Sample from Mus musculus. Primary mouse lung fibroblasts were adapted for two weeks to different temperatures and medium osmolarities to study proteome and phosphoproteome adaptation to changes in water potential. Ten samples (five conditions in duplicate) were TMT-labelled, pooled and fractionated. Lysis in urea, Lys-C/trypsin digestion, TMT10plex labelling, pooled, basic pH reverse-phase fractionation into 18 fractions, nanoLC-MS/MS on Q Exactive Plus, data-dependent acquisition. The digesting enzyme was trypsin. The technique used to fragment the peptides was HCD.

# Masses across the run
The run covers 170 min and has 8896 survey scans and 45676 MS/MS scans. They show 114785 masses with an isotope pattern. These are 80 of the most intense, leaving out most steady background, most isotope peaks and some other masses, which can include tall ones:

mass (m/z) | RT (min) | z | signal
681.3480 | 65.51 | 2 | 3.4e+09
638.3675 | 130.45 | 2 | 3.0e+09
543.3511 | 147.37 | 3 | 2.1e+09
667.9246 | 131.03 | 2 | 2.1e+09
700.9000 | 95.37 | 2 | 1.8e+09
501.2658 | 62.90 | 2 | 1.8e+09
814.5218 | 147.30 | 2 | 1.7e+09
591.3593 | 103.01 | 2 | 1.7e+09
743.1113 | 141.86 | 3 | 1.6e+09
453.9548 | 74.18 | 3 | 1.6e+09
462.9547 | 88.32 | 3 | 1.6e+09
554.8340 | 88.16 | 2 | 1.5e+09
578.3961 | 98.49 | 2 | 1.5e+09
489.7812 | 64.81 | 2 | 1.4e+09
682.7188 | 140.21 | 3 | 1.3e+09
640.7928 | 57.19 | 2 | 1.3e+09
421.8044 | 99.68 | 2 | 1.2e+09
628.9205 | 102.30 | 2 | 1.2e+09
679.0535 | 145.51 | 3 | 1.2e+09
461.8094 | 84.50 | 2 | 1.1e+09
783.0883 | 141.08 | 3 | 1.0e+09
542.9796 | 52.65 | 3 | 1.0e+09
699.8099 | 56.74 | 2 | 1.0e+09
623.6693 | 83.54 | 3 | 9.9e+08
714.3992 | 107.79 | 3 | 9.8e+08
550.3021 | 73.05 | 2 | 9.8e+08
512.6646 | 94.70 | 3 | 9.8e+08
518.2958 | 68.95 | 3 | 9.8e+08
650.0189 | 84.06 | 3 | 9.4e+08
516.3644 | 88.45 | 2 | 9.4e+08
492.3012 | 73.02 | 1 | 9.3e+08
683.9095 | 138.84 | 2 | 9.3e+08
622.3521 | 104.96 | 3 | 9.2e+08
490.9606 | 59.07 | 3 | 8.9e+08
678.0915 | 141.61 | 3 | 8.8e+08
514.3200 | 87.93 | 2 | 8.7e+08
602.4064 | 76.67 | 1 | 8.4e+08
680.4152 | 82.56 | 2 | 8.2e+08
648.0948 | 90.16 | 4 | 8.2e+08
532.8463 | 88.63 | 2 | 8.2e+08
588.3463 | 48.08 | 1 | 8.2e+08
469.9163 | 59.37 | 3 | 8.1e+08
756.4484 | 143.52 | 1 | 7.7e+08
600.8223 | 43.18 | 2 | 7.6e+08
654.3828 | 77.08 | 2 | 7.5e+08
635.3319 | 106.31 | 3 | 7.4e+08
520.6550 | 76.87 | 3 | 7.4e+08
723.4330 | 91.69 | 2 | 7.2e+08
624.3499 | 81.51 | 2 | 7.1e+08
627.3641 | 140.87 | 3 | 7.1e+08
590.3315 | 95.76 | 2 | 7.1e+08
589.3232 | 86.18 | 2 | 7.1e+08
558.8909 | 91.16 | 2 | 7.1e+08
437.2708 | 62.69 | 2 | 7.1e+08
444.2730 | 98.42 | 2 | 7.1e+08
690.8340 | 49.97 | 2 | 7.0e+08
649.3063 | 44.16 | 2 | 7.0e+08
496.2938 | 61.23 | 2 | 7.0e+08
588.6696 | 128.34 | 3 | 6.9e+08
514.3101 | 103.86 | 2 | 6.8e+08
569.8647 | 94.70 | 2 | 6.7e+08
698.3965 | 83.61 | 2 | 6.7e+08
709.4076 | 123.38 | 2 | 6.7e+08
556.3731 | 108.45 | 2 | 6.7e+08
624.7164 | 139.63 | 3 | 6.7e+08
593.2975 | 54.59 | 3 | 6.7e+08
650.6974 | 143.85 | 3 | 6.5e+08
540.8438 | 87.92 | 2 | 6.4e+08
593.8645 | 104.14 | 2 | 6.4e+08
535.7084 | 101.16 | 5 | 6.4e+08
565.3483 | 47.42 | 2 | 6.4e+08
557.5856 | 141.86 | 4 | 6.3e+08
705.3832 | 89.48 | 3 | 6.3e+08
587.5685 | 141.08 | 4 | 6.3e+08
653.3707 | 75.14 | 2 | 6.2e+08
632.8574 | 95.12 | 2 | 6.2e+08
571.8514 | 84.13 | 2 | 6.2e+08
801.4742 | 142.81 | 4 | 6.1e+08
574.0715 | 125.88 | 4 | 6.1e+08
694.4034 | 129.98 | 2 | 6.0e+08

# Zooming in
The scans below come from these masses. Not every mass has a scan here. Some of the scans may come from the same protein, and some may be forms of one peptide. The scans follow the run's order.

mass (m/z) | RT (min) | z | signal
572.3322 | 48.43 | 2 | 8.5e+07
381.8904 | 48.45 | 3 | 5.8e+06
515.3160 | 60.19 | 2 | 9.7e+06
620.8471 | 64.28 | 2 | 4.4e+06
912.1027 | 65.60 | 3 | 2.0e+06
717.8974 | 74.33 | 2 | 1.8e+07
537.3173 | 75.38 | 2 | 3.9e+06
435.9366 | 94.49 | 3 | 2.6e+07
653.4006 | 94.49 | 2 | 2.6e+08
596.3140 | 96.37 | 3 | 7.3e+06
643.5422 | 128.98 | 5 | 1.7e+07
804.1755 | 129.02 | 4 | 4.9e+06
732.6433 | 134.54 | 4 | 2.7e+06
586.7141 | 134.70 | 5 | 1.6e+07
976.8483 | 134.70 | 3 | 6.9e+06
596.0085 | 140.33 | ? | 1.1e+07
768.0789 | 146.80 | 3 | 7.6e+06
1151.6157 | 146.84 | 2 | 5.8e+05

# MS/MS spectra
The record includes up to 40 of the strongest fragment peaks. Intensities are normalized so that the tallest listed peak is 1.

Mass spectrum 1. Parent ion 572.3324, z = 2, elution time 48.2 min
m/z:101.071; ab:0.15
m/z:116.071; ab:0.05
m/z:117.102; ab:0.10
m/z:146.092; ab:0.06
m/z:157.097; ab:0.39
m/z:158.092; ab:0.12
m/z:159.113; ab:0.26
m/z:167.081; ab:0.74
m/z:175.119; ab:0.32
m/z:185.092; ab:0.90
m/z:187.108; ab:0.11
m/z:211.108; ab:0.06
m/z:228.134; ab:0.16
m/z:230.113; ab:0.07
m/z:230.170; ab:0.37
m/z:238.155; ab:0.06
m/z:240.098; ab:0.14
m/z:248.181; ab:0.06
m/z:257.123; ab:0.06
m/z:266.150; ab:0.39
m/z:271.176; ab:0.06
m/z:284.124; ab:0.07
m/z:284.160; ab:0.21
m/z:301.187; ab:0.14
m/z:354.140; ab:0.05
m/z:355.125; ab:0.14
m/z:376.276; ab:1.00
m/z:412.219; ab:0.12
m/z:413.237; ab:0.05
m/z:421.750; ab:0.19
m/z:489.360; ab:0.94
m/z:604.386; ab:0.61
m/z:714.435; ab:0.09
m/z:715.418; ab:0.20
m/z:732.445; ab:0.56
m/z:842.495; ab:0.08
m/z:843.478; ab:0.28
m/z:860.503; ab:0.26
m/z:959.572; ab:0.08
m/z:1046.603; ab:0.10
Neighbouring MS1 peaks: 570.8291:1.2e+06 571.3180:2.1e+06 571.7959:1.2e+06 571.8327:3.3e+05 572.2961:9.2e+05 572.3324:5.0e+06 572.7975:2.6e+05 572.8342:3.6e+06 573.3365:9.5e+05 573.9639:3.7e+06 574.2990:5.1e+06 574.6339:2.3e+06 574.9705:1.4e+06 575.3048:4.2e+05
Labelled peaks:
- y1, 376.276
- y2, 489.360
- y3, 604.386
- y4, 732.445
- b4, 412.219
- y4-H2O, 714.435
- y4-NH3, 715.418
- immonium Q, 101.071
- tag ion, 230.170
Proposed sequence: SLNPQDIK[+229.1629] [98%]

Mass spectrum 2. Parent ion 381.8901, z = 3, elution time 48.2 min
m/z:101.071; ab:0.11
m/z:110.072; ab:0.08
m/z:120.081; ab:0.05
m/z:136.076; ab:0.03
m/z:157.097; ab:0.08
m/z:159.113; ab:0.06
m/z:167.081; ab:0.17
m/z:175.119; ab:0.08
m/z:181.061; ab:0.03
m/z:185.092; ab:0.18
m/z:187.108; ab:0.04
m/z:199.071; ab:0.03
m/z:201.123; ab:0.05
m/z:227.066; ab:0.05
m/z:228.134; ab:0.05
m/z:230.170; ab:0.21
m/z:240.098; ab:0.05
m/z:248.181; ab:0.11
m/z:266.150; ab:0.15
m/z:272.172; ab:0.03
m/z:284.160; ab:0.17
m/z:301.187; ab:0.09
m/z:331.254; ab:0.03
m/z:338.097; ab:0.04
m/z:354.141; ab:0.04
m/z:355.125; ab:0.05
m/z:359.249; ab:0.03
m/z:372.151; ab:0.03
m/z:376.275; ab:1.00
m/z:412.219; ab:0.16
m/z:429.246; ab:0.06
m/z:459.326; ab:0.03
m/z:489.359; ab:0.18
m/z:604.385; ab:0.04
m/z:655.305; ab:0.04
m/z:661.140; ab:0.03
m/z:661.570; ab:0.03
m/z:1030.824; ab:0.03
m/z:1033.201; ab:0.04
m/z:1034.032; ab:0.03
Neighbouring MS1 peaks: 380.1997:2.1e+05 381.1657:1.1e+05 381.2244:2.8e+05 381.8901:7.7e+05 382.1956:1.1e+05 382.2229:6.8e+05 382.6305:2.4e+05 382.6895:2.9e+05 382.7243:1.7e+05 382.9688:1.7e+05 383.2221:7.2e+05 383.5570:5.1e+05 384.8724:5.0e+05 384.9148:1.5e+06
The same neutral mass as scan 1, in a different charge state and at about the same time. The peaks in common include that scan's b4, y1, y2 and y3.
Labelled peaks:
- y1, 376.275
- y2, 489.359
- y3, 604.385
- b2, 201.123
- b4, 412.219
- b6, 655.305
- y1-NH3, 359.249
- immonium Q, 101.071
- tag ion, 230.170
Proposed sequence: SLNPQDIK[+229.1629] [99%]

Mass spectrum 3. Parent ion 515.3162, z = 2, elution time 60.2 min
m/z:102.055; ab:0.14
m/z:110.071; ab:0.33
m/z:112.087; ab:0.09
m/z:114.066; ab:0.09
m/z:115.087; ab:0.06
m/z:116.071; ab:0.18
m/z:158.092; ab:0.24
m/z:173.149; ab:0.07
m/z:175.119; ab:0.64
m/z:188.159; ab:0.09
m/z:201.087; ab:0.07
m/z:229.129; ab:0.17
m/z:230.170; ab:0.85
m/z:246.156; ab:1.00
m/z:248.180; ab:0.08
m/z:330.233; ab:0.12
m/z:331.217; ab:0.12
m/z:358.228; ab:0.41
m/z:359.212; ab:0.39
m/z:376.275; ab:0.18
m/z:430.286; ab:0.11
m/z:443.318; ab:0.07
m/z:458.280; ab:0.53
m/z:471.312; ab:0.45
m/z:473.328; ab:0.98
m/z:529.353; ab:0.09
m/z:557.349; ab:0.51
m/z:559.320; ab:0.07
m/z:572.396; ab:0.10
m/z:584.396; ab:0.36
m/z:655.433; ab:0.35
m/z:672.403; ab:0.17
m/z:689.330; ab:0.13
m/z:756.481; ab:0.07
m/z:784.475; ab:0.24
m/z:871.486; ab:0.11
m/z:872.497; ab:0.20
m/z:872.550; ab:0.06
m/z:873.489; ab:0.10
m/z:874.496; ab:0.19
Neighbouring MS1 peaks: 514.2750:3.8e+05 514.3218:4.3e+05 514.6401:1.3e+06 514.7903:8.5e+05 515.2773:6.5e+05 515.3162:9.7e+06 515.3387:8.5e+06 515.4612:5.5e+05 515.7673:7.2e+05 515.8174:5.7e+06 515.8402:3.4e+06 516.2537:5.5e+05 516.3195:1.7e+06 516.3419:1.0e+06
Labelled peaks:
- y1, 175.119
- y2, 246.156
- y5, 559.320
- y6, 672.403
- b1, 358.228
- b2, 471.312
- b3, 584.396
- b4, 655.433
- b5, 784.475
- y1-NH3, 158.092
- y2-NH3, 229.129
- a1, 330.233
- a2, 443.318
- a5, 756.481
- int AE, 201.087
- immonium E, 102.055
- immonium R-NH3, 112.087
- tag ion, 230.170
Proposed sequence: [+229.1629]-QLIAEAR [99%]

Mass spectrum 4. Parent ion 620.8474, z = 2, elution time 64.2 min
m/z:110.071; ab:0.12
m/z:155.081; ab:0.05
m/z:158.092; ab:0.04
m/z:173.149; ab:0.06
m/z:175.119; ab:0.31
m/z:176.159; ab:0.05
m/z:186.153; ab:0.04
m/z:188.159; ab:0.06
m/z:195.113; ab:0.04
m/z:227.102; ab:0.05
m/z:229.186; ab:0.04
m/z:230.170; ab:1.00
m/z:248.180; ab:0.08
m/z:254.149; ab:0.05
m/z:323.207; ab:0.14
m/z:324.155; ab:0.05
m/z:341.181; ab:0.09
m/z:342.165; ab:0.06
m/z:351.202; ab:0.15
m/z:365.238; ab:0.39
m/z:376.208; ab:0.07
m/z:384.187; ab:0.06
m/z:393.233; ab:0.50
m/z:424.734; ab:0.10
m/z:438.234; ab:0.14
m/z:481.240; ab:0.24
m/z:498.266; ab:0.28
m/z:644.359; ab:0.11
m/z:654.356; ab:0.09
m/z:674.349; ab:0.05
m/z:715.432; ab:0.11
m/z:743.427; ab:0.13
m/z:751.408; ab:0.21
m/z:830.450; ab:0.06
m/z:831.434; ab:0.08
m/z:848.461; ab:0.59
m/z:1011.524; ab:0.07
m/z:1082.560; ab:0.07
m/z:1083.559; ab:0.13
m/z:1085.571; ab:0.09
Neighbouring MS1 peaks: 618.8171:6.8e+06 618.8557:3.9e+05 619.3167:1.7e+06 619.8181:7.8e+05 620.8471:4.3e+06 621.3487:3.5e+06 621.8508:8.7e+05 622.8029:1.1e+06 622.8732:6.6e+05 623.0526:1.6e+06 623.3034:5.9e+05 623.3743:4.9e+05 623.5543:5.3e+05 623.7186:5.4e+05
Labelled peaks:
- y1, 175.119
- y4, 498.266
- y6, 654.356
- y7, 751.408
- y7++, 376.208
- y8, 848.461
- y8++, 424.734
- b1, 393.233
- b4, 644.359
- b5, 743.427
- y1-NH3, 158.092
- y3-NH3, 384.187
- y4-NH3, 481.240
- y8-H2O, 830.450
- y8-NH3, 831.434
- a1, 365.238
- a5, 715.432
- int PG, 155.081
- int PP, 195.113
- int PE, 227.102
- int PGV, 254.149
- int PPE, 324.155
- int PPGV, 351.202
- tag ion, 230.170
Proposed sequence: [+229.1629]-YPPGVPPER [99%]

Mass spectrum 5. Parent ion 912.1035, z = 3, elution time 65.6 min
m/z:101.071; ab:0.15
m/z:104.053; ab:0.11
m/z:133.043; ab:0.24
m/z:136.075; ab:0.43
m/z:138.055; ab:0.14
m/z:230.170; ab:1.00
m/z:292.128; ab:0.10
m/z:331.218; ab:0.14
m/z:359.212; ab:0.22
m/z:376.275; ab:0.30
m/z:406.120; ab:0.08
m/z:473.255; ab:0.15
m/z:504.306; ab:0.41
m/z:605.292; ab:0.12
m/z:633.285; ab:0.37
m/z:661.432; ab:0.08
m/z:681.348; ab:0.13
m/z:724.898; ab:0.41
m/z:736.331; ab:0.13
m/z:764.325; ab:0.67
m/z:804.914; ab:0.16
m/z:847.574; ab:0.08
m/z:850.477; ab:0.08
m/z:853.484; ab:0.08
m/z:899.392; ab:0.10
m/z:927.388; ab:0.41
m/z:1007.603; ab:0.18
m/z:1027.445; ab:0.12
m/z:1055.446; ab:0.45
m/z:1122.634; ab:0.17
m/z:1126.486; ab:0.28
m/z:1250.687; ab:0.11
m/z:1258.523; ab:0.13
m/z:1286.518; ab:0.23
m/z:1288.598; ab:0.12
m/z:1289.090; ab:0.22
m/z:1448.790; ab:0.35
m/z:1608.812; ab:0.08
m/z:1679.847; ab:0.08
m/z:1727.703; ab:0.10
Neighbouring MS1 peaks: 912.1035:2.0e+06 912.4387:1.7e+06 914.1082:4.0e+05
Labelled peaks:
- y1, 376.275
- y3, 847.574
- y4, 1007.603
- y4++, 504.306
- y5, 1122.634
- y6, 1250.687
- y8, 1448.790
- y8++, 724.898
- y9, 1608.812
- y9++, 804.914
- y10, 1679.847
- b1, 359.212
- b2, 473.255
- b3, 633.285
- b4, 764.325
- b5, 927.388
- b6, 1055.446
- b7, 1126.486
- b8, 1286.518
- b12, 1727.703
- a1, 331.218
- a3, 605.292
- a4, 736.331
- a5, 899.392
- a6, 1027.445
- a8, 1258.523
- int YQ, 292.128
- int NC[+57.0215]M, 406.120
- immonium Q, 101.071
- immonium M, 104.053
- immonium C(cam), 133.043
- immonium Y, 136.075
- tag ion, 230.170
Proposed sequence: [+229.1629]-ENC[+57.0215]MYQAC[+57.0215]PTQDC[+57.0215]NK[+229.1629]K[+229.1629] [99%]

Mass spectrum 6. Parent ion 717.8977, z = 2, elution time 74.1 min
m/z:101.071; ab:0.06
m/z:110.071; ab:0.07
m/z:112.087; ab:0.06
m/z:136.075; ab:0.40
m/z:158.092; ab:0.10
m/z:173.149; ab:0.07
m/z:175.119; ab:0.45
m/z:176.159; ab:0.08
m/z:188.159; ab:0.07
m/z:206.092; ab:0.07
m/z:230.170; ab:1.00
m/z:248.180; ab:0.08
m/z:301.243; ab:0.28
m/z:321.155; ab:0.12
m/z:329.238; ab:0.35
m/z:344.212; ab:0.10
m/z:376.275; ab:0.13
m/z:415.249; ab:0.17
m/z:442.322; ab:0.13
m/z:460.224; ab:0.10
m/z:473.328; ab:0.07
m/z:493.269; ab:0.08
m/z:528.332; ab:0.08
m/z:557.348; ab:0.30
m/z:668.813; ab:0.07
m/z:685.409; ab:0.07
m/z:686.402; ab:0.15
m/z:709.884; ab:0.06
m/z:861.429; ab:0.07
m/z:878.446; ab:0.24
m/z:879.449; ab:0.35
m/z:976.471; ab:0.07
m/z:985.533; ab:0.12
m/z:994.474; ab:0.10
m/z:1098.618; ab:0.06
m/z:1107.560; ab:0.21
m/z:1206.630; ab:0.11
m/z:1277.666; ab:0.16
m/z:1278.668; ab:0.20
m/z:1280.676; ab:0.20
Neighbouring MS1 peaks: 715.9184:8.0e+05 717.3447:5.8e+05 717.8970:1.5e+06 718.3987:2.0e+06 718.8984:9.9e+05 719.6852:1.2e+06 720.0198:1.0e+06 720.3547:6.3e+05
Labelled peaks:
- y1, 175.119
- y7, 878.446
- b1, 329.238
- b2, 442.322
- b3, 557.348
- b4, 685.409
- y1-NH3, 158.092
- y2-NH3, 321.155
- a1, 301.243
- immonium Q, 101.071
- immonium R-NH3, 112.087
- immonium Y, 136.075
- tag ion, 230.170
Proposed sequence: [+229.1629]-VIDQQNGLYR [99%]

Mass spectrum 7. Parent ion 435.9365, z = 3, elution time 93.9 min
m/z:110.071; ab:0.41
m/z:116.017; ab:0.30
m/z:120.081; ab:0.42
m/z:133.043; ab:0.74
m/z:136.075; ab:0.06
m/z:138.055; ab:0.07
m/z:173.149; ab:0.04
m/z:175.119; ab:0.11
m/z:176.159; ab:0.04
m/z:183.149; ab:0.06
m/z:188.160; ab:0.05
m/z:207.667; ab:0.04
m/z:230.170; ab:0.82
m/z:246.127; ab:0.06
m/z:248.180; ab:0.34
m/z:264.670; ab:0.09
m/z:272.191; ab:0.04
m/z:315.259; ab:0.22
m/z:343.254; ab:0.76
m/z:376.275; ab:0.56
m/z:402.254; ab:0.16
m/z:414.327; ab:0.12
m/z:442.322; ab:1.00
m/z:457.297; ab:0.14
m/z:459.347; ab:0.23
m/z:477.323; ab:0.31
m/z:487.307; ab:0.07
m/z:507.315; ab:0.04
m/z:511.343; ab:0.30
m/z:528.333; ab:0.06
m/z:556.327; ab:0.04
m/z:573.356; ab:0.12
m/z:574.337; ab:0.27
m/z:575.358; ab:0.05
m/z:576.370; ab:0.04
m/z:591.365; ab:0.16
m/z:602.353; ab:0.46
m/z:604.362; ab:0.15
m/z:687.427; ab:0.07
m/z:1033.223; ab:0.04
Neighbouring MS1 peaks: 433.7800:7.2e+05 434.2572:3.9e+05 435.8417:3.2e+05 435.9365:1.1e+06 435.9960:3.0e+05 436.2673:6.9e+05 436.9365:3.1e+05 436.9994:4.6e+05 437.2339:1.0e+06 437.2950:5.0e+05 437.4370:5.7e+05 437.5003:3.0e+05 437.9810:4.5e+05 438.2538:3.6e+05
Labelled peaks:
- y1, 376.275
- y2, 477.323
- y3, 591.365
- b1, 343.254
- b2, 442.322
- b3, 602.353
- y3-H2O, 573.356
- y3-NH3, 574.337
- y4-NH3, 687.427
- a1, 315.259
- a2, 414.327
- immonium C(cam), 133.043
- tag ion, 230.170
Proposed sequence: [+229.1629]-LVC[+57.0215]LNTK[+229.1629] [99%]

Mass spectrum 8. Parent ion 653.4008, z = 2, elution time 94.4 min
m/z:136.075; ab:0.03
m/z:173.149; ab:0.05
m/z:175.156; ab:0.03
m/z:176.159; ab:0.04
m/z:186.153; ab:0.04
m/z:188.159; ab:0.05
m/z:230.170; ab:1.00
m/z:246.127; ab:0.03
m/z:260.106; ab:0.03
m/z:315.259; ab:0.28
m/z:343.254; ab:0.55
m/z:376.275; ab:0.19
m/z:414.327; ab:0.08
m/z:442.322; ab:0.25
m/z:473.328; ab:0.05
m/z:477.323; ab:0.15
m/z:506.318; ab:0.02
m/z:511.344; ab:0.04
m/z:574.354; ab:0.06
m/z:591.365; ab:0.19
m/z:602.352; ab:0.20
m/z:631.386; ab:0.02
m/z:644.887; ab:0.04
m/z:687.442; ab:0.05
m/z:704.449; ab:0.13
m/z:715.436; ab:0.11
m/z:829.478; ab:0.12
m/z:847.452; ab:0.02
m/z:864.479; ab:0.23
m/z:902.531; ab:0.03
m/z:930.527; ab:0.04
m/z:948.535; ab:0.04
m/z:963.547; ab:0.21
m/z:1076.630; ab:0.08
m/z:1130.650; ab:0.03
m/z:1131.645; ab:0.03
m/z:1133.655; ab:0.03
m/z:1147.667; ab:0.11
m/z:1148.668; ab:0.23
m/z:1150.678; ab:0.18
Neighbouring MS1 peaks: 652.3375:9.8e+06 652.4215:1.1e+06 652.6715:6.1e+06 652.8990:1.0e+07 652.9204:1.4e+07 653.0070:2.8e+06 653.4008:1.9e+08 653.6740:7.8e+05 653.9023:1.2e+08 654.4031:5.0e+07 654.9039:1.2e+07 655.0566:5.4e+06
The same neutral mass as scan 7, at another charge and at about the same time. The peaks in common include that scan's b1, b2, b3, y1, y2 and y3.
Labelled peaks:
- y1, 376.275
- y2, 477.323
- y3, 591.365
- y4, 704.449
- y5, 864.479
- y6, 963.547
- b1, 343.254
- b2, 442.322
- b3, 602.352
- b4, 715.436
- b5, 829.478
- b6, 930.527
- y5-NH3, 847.452
- a1, 315.259
- a2, 414.327
- a3, 574.354
- a4, 687.442
- a6, 902.531
- precursor-NH3++, 644.887
- int VC[+57.0215], 260.106
- tag ion, 230.170
Proposed sequence: [+229.1629]-LVC[+57.0215]LNTK[+229.1629] [99%]

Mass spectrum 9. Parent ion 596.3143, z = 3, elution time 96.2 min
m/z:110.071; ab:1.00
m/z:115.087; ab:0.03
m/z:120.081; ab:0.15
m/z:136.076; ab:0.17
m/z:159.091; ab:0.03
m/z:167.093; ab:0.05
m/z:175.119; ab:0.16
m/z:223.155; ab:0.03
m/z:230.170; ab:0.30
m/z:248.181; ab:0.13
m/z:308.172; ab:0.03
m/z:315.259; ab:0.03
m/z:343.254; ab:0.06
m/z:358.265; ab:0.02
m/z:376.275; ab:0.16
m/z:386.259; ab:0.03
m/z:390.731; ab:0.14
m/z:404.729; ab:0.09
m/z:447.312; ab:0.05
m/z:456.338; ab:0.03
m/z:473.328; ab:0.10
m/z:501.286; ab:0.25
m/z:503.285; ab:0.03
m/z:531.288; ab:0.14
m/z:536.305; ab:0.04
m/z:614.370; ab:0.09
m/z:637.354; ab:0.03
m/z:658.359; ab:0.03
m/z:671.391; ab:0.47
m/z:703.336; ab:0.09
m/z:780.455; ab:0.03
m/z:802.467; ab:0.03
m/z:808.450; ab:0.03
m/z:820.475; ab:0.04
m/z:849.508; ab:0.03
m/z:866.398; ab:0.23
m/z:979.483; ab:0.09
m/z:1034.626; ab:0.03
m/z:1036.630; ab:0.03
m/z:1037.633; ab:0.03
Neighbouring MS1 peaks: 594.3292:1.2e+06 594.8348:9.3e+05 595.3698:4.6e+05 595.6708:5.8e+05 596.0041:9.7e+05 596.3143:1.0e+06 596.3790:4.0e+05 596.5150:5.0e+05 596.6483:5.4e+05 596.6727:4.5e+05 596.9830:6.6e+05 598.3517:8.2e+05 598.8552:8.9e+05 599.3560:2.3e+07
Labelled peaks:
- y1, 175.119
- y4, 531.288
- y6, 703.336
- y7, 866.398
- y8, 979.483
- b2, 386.259
- b3, 501.286
- b4, 614.370
- b5, 671.391
- b6, 808.450
- b6++, 404.729
- a2, 358.265
- a6, 780.455
- int LGH, 308.172
- immonium H, 110.071
- immonium Y, 136.076
- tag ion, 230.170
Proposed sequence: [+229.1629]-GVDLGHIYGDNLER [99%]

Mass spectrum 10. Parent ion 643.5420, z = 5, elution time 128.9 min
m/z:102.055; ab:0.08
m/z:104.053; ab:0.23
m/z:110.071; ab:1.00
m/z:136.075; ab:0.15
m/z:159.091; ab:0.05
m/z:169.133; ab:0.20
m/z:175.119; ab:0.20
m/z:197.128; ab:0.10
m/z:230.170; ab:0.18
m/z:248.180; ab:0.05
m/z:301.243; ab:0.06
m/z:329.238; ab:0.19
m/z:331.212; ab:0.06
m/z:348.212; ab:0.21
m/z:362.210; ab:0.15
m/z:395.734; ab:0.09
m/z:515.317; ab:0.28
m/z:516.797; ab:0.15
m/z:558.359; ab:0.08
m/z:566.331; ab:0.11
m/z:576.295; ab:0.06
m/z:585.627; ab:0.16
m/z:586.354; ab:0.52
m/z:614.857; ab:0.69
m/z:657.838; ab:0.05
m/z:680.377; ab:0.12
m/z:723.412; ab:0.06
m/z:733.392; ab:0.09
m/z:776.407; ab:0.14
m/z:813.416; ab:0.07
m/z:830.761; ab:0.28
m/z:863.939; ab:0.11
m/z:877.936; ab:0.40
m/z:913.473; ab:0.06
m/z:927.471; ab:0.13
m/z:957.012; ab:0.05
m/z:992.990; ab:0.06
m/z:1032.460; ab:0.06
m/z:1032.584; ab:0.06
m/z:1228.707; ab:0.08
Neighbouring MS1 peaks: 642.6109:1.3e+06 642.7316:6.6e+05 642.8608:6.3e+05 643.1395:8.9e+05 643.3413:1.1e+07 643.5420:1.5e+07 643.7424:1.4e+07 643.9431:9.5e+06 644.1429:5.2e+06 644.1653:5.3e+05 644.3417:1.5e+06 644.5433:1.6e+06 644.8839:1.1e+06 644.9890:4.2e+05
Labelled peaks:
- y1, 175.119
- y3++, 331.212
- y4++, 395.734
- y6, 1032.584
- y6++, 516.797
- y7++, 566.331
- y8, 1228.707
- y8++, 614.857
- y9++, 680.377
- y14++, 957.012
- y16+++, 733.392
- y17+++, 776.407
- y18+++, 830.761
- b1, 329.238
- b2, 515.317
- b3, 586.354
- b4, 723.412
- b4++, 362.210
- b11++, 813.416
- b12++, 877.936
- b12+++, 585.627
- b13++, 927.471
- b14++, 992.990
- a1, 301.243
- a3, 558.359
- int PV-CO, 169.133
- int PV, 197.128
- immonium E, 102.055
- immonium M, 104.053
- immonium H, 110.071
- immonium Y, 136.075
- immonium W, 159.091
- tag ion, 230.170
Proposed sequence: [+229.1629]-VWAHYEERPVEEVMPVLEEK[+229.1629]ER with an M+1 precursor [99%]

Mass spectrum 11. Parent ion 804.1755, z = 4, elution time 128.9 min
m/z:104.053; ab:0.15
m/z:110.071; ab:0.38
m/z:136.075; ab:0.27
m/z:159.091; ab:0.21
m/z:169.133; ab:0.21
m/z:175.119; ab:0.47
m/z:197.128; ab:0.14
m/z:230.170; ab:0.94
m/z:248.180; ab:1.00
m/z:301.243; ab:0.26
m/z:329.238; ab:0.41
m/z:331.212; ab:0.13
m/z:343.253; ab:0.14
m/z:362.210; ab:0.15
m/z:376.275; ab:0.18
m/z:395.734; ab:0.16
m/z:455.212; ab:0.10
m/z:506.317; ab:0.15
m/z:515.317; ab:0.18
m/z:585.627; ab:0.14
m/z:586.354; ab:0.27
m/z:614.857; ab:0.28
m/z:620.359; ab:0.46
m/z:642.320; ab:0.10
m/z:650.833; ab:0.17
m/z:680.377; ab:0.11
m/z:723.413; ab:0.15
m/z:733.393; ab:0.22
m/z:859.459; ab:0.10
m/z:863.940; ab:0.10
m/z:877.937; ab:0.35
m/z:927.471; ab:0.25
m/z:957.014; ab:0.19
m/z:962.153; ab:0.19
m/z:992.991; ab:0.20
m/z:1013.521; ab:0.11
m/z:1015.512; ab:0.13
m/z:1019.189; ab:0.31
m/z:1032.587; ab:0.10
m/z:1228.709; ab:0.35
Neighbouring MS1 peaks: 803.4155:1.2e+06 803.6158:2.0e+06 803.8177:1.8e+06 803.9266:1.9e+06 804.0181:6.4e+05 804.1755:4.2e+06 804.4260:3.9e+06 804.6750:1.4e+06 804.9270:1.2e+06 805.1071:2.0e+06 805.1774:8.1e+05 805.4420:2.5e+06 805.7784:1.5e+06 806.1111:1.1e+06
Labelled peaks:
- y1, 175.119
- y3++, 331.212
- y4++, 395.734
- y6, 1032.587
- y8, 1228.709
- y8++, 614.857
- y9++, 680.377
- y14++, 957.014
- y16+++, 733.393
- y21+++, 962.153
- b1, 329.238
- b2, 515.317
- b3, 586.354
- b4, 723.413
- b4++, 362.210
- b6, 1015.512
- b8++, 650.833
- b12++, 877.937
- b12+++, 585.627
- b13++, 927.471
- b14++, 992.991
- b21+++, 1013.521
- b8-NH3++, 642.320
- a1, 301.243
- int PV-CO, 169.133
- int PV, 197.128
- int PVEE, 455.212
- immonium M, 104.053
- immonium H, 110.071
- immonium Y, 136.075
- immonium W, 159.091
- tag ion, 230.170
Proposed sequence: [+229.1629]-VWAHYEERPVEEVMPVLEEK[+229.1629]ER with an M+1 precursor [99%]

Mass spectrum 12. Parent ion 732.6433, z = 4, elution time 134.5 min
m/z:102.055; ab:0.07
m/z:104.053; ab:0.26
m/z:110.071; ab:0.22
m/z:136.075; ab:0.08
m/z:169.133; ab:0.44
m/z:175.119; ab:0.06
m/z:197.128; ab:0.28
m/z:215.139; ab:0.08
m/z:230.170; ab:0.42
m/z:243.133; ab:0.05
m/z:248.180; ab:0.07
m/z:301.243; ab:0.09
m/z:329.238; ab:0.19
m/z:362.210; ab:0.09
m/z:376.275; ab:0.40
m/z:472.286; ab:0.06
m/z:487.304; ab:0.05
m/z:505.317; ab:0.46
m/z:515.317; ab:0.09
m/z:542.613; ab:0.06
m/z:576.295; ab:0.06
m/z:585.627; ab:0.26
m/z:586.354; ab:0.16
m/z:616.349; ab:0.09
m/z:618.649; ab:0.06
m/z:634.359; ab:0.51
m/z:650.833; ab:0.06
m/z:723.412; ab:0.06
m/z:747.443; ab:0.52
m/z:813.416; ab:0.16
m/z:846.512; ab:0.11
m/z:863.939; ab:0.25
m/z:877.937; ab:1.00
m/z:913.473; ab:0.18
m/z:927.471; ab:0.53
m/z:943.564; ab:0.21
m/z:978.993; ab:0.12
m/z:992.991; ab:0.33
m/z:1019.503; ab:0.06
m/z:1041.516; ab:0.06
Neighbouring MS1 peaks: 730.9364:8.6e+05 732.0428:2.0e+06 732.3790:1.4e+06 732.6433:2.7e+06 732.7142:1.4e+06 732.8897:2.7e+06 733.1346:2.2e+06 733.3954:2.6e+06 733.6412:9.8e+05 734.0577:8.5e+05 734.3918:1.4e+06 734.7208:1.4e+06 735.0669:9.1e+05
Labelled peaks:
- y1, 376.275
- y2, 505.317
- y3, 634.359
- y4, 747.443
- y5, 846.512
- y6, 943.564
- y6++, 472.286
- b1, 329.238
- b2, 515.317
- b3, 586.354
- b4, 723.412
- b4++, 362.210
- b8++, 650.833
- b11++, 813.416
- b11+++, 542.613
- b12++, 877.937
- b12+++, 585.627
- b13++, 927.471
- b13+++, 618.649
- b14++, 992.991
- b15++, 1041.516
- y2-H2O, 487.304
- y3-H2O, 616.349
- a1, 301.243
- int PV-CO, 169.133
- int PV, 197.128
- int LE-CO, 215.139
- int LE, 243.133
- immonium E, 102.055
- immonium M, 104.053
- immonium H, 110.071
- immonium Y, 136.075
- tag ion, 230.170
Proposed sequence: [+229.1629]-VWAHYEERPVEEVMPVLEEK[+229.1629] [90%]

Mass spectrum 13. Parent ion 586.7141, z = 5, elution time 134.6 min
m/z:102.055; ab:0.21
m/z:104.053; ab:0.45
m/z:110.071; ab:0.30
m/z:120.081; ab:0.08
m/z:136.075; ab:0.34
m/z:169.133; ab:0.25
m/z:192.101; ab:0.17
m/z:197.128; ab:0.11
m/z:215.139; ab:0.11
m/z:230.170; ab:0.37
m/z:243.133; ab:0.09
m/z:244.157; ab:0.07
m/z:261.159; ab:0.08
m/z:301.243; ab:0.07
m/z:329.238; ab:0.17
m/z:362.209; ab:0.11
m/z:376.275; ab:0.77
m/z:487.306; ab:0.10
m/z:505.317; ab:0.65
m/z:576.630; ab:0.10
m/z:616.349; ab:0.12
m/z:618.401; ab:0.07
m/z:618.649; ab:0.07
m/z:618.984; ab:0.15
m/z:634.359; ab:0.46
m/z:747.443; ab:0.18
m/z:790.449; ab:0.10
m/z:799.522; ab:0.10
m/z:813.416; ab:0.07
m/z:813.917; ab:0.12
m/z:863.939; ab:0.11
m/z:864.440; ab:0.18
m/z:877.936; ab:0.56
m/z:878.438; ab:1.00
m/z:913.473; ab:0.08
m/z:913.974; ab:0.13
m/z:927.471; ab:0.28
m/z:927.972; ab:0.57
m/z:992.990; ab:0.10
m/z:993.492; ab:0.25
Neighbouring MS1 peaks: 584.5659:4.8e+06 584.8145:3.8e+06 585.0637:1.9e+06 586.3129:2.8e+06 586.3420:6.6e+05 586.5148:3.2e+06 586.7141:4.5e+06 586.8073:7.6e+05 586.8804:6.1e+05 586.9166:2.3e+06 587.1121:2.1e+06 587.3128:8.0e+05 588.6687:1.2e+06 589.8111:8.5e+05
Labelled peaks:
- y1, 376.275
- y2, 505.317
- y3, 634.359
- y4, 747.443
- b1, 329.238
- b4++, 362.209
- b11++, 813.416
- b12++, 877.936
- b13++, 927.471
- b13+++, 618.649
- b14++, 992.990
- y2-H2O, 487.306
- y2-H2O++, 244.157
- y3-H2O, 616.349
- a1, 301.243
- int PV-CO, 169.133
- int PV, 197.128
- int LE-CO, 215.139
- int LE, 243.133
- immonium E, 102.055
- immonium M, 104.053
- immonium H, 110.071
- immonium Y, 136.075
- tag ion, 230.170
- b13+++ M+1, 618.984
- b11++ M+1, 813.917
- b12++ M+1, 878.438
- b13++ M+1, 927.972
- b14++ M+1, 993.492
Proposed sequence: [+229.1629]-VWAHYEERPVEEVMPVLEEK[+229.1629] with an M+2 precursor [99%]

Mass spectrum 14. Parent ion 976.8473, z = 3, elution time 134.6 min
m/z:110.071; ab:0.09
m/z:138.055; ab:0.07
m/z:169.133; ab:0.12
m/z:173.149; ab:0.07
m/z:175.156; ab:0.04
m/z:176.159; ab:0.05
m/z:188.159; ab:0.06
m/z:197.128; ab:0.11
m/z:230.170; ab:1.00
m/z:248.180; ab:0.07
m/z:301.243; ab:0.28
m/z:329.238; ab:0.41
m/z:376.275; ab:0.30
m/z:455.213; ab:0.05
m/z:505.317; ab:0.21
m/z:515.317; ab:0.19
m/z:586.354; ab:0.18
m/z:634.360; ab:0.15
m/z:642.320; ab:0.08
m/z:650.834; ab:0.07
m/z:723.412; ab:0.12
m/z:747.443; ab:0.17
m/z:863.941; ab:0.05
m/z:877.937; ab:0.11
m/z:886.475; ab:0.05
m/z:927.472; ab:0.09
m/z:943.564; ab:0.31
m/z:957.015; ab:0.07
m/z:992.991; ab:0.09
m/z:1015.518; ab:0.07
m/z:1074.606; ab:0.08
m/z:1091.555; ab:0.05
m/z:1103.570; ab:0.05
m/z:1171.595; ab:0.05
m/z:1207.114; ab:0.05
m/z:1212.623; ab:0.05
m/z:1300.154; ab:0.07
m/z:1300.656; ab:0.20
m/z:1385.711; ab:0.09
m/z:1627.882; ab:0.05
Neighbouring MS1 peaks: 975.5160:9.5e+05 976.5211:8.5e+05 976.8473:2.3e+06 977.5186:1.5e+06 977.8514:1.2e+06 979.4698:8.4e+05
Labelled peaks:
- y1, 376.275
- y2, 505.317
- y3, 634.360
- y4, 747.443
- y6, 943.564
- y7, 1074.606
- y12, 1627.882
- y14++, 957.015
- y17++, 1171.595
- y18++, 1207.114
- y19++, 1300.154
- b1, 329.238
- b2, 515.317
- b3, 586.354
- b4, 723.412
- b5, 886.475
- b6, 1015.518
- b8, 1300.656
- b8++, 650.834
- b12++, 877.937
- b13++, 927.472
- b14++, 992.991
- b8-NH3++, 642.320
- a1, 301.243
- int PV-CO, 169.133
- int PV, 197.128
- int PVEE, 455.213
- immonium H, 110.071
- tag ion, 230.170
Proposed sequence: [+229.1629]-VWAHYEERPVEEVMPVLEEK[+229.1629] with an M+1 precursor [99%]

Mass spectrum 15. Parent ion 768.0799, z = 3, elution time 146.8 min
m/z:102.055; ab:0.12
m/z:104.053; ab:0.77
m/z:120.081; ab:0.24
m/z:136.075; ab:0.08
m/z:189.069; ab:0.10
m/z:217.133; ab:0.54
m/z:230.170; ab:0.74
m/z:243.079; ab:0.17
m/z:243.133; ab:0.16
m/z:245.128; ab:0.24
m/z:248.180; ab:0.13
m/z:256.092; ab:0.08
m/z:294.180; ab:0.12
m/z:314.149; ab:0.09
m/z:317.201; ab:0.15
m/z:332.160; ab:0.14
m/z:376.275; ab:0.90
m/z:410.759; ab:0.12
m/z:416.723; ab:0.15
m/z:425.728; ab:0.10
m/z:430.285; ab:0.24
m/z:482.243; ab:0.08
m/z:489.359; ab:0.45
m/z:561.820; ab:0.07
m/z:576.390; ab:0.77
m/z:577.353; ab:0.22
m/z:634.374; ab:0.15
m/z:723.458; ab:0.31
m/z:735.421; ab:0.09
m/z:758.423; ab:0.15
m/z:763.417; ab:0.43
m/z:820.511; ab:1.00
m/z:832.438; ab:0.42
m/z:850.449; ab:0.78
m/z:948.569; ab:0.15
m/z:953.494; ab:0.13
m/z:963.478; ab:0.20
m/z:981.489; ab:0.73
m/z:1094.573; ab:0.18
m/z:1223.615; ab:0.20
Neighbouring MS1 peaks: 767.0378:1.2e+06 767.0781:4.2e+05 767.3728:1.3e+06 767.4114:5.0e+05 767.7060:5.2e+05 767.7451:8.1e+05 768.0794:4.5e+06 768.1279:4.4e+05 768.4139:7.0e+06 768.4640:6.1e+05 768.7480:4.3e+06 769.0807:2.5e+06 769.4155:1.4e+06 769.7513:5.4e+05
Labelled peaks:
- y1, 376.275
- y2, 489.359
- y3, 576.390
- y4, 723.458
- y5, 820.511
- y5++, 410.759
- y7, 948.569
- b1, 317.201
- b2, 430.285
- b3, 577.353
- b4, 634.374
- b5, 763.417
- b6, 850.449
- b7, 981.489
- b8, 1094.573
- b9, 1223.615
- b6-H2O, 832.438
- b7-H2O, 963.478
- a5, 735.421
- a7, 953.494
- int MG, 189.069
- int PF-CO, 217.133
- int IE, 243.133
- int PF, 245.128
- int PFS-H2O, 314.149
- int PFS, 332.160
- immonium E, 102.055
- immonium M, 104.053
- immonium F, 120.081
- tag ion, 230.170
Proposed sequence: [+229.1629]-SIFGESMIEMGAPFSLK[+229.1629] [99%]

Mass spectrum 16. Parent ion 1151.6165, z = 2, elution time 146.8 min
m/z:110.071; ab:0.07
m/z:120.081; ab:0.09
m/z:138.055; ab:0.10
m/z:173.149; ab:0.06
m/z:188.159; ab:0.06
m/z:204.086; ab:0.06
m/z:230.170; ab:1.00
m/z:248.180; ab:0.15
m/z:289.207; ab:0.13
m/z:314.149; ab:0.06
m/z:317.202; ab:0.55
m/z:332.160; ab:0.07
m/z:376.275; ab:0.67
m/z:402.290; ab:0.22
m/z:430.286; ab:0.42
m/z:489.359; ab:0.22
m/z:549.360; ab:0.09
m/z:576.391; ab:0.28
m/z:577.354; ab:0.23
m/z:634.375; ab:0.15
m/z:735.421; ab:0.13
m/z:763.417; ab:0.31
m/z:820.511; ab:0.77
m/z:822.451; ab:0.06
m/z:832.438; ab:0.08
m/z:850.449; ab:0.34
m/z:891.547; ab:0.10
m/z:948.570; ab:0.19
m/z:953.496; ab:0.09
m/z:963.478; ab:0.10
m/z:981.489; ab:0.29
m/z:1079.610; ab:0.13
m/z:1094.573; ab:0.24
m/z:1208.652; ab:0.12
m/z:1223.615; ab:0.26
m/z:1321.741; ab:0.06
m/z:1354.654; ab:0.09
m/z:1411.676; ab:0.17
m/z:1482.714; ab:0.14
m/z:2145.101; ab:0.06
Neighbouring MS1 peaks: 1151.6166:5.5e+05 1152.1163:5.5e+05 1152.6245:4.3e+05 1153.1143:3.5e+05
Same neutral mass as scan 15, at another charge and at about the same time. Shared peaks include that scan's b7, b8, b9, y1, y2, y3, y5 and y7.
Labelled peaks:
- y1, 376.275
- y2, 489.359
- y3, 576.391
- y5, 820.511
- y6, 891.547
- y7, 948.570
- y8, 1079.610
- y9, 1208.652
- y10, 1321.741
- b1, 317.202
- b2, 430.286
- b3, 577.354
- b4, 634.375
- b5, 763.417
- b6, 850.449
- b7, 981.489
- b8, 1094.573
- b9, 1223.615
- b10, 1354.654
- b11, 1411.676
- b12, 1482.714
- b6-H2O, 832.438
- b7-H2O, 963.478
- a1, 289.207
- a2, 402.290
- a3, 549.360
- a5, 735.421
- a6, 822.451
- a7, 953.496
- int PFS-H2O, 314.149
- int PFS, 332.160
- immonium F, 120.081
- tag ion, 230.170
Proposed sequence: [+229.1629]-SIFGESMIEMGAPFSLK[+229.1629] [99%]

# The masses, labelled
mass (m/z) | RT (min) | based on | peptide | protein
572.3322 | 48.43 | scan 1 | SLNPQDIK[+229.1629] | Ehbp1
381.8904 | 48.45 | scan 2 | SLNPQDIK[+229.1629] | Ehbp1
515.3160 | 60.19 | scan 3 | [+229.1629]-QLIAEAR | Ehbp1
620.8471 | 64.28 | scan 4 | [+229.1629]-YPPGVPPER | Ptgs1
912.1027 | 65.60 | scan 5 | [+229.1629]-ENC[+57.0215]MYQAC[+57.0215]PTQDC[+57.0215]NK[+229.1629]K[+229.1629] | Rpa1
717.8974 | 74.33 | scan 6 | [+229.1629]-VIDQQNGLYR | Rpa1
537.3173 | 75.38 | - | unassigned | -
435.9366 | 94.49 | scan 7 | [+229.1629]-LVC[+57.0215]LNTK[+229.1629] | Ptgs1
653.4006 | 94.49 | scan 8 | [+229.1629]-LVC[+57.0215]LNTK[+229.1629] | Ptgs1
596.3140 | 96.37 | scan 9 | [+229.1629]-GVDLGHIYGDNLER | Ptgs1
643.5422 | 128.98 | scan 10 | [+229.1629]-VWAHYEERPVEEVMPVLEEK[+229.1629]ER with an M+1 precursor | Snd1
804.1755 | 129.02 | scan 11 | [+229.1629]-VWAHYEERPVEEVMPVLEEK[+229.1629]ER with an M+1 precursor | Snd1
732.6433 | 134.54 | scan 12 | [+229.1629]-VWAHYEERPVEEVMPVLEEK[+229.1629] | Snd1
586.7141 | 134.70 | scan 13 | [+229.1629]-VWAHYEERPVEEVMPVLEEK[+229.1629] with an M+2 precursor | Snd1
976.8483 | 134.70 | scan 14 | [+229.1629]-VWAHYEERPVEEVMPVLEEK[+229.1629] with an M+1 precursor | Snd1
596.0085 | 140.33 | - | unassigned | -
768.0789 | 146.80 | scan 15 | [+229.1629]-SIFGESMIEMGAPFSLK[+229.1629] | Ptgs1
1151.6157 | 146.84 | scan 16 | [+229.1629]-SIFGESMIEMGAPFSLK[+229.1629] | Ptgs1

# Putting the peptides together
- Scans 1, 2 and 3: 2 peptides of EH domain-binding protein 1 (Ehbp1, Q69ZW3). These scans cover residues 504-511 and 874-880 of its 1231 residues.
- Scans 4, 7, 8, 9, 15 and 16: 4 peptides of Prostaglandin G/H synthase 1 (Ptgs1, P22437). These scans cover residues 229-242, 277-285, 518-534 and 569-575 of its 602 residues.
- Scans 5 and 6: 2 peptides of Replication protein A 70 kDa DNA-binding subunit (Rpa1, Q8VEE4). These scans cover residues 483-508 of its 623 residues.
- Scans 10, 11, 12, 13 and 14: 2 peptides of Staphylococcal nuclease domain-containing protein 1 (Snd1, Q78PY7). These scans cover residues 657-678 of its 910 residues.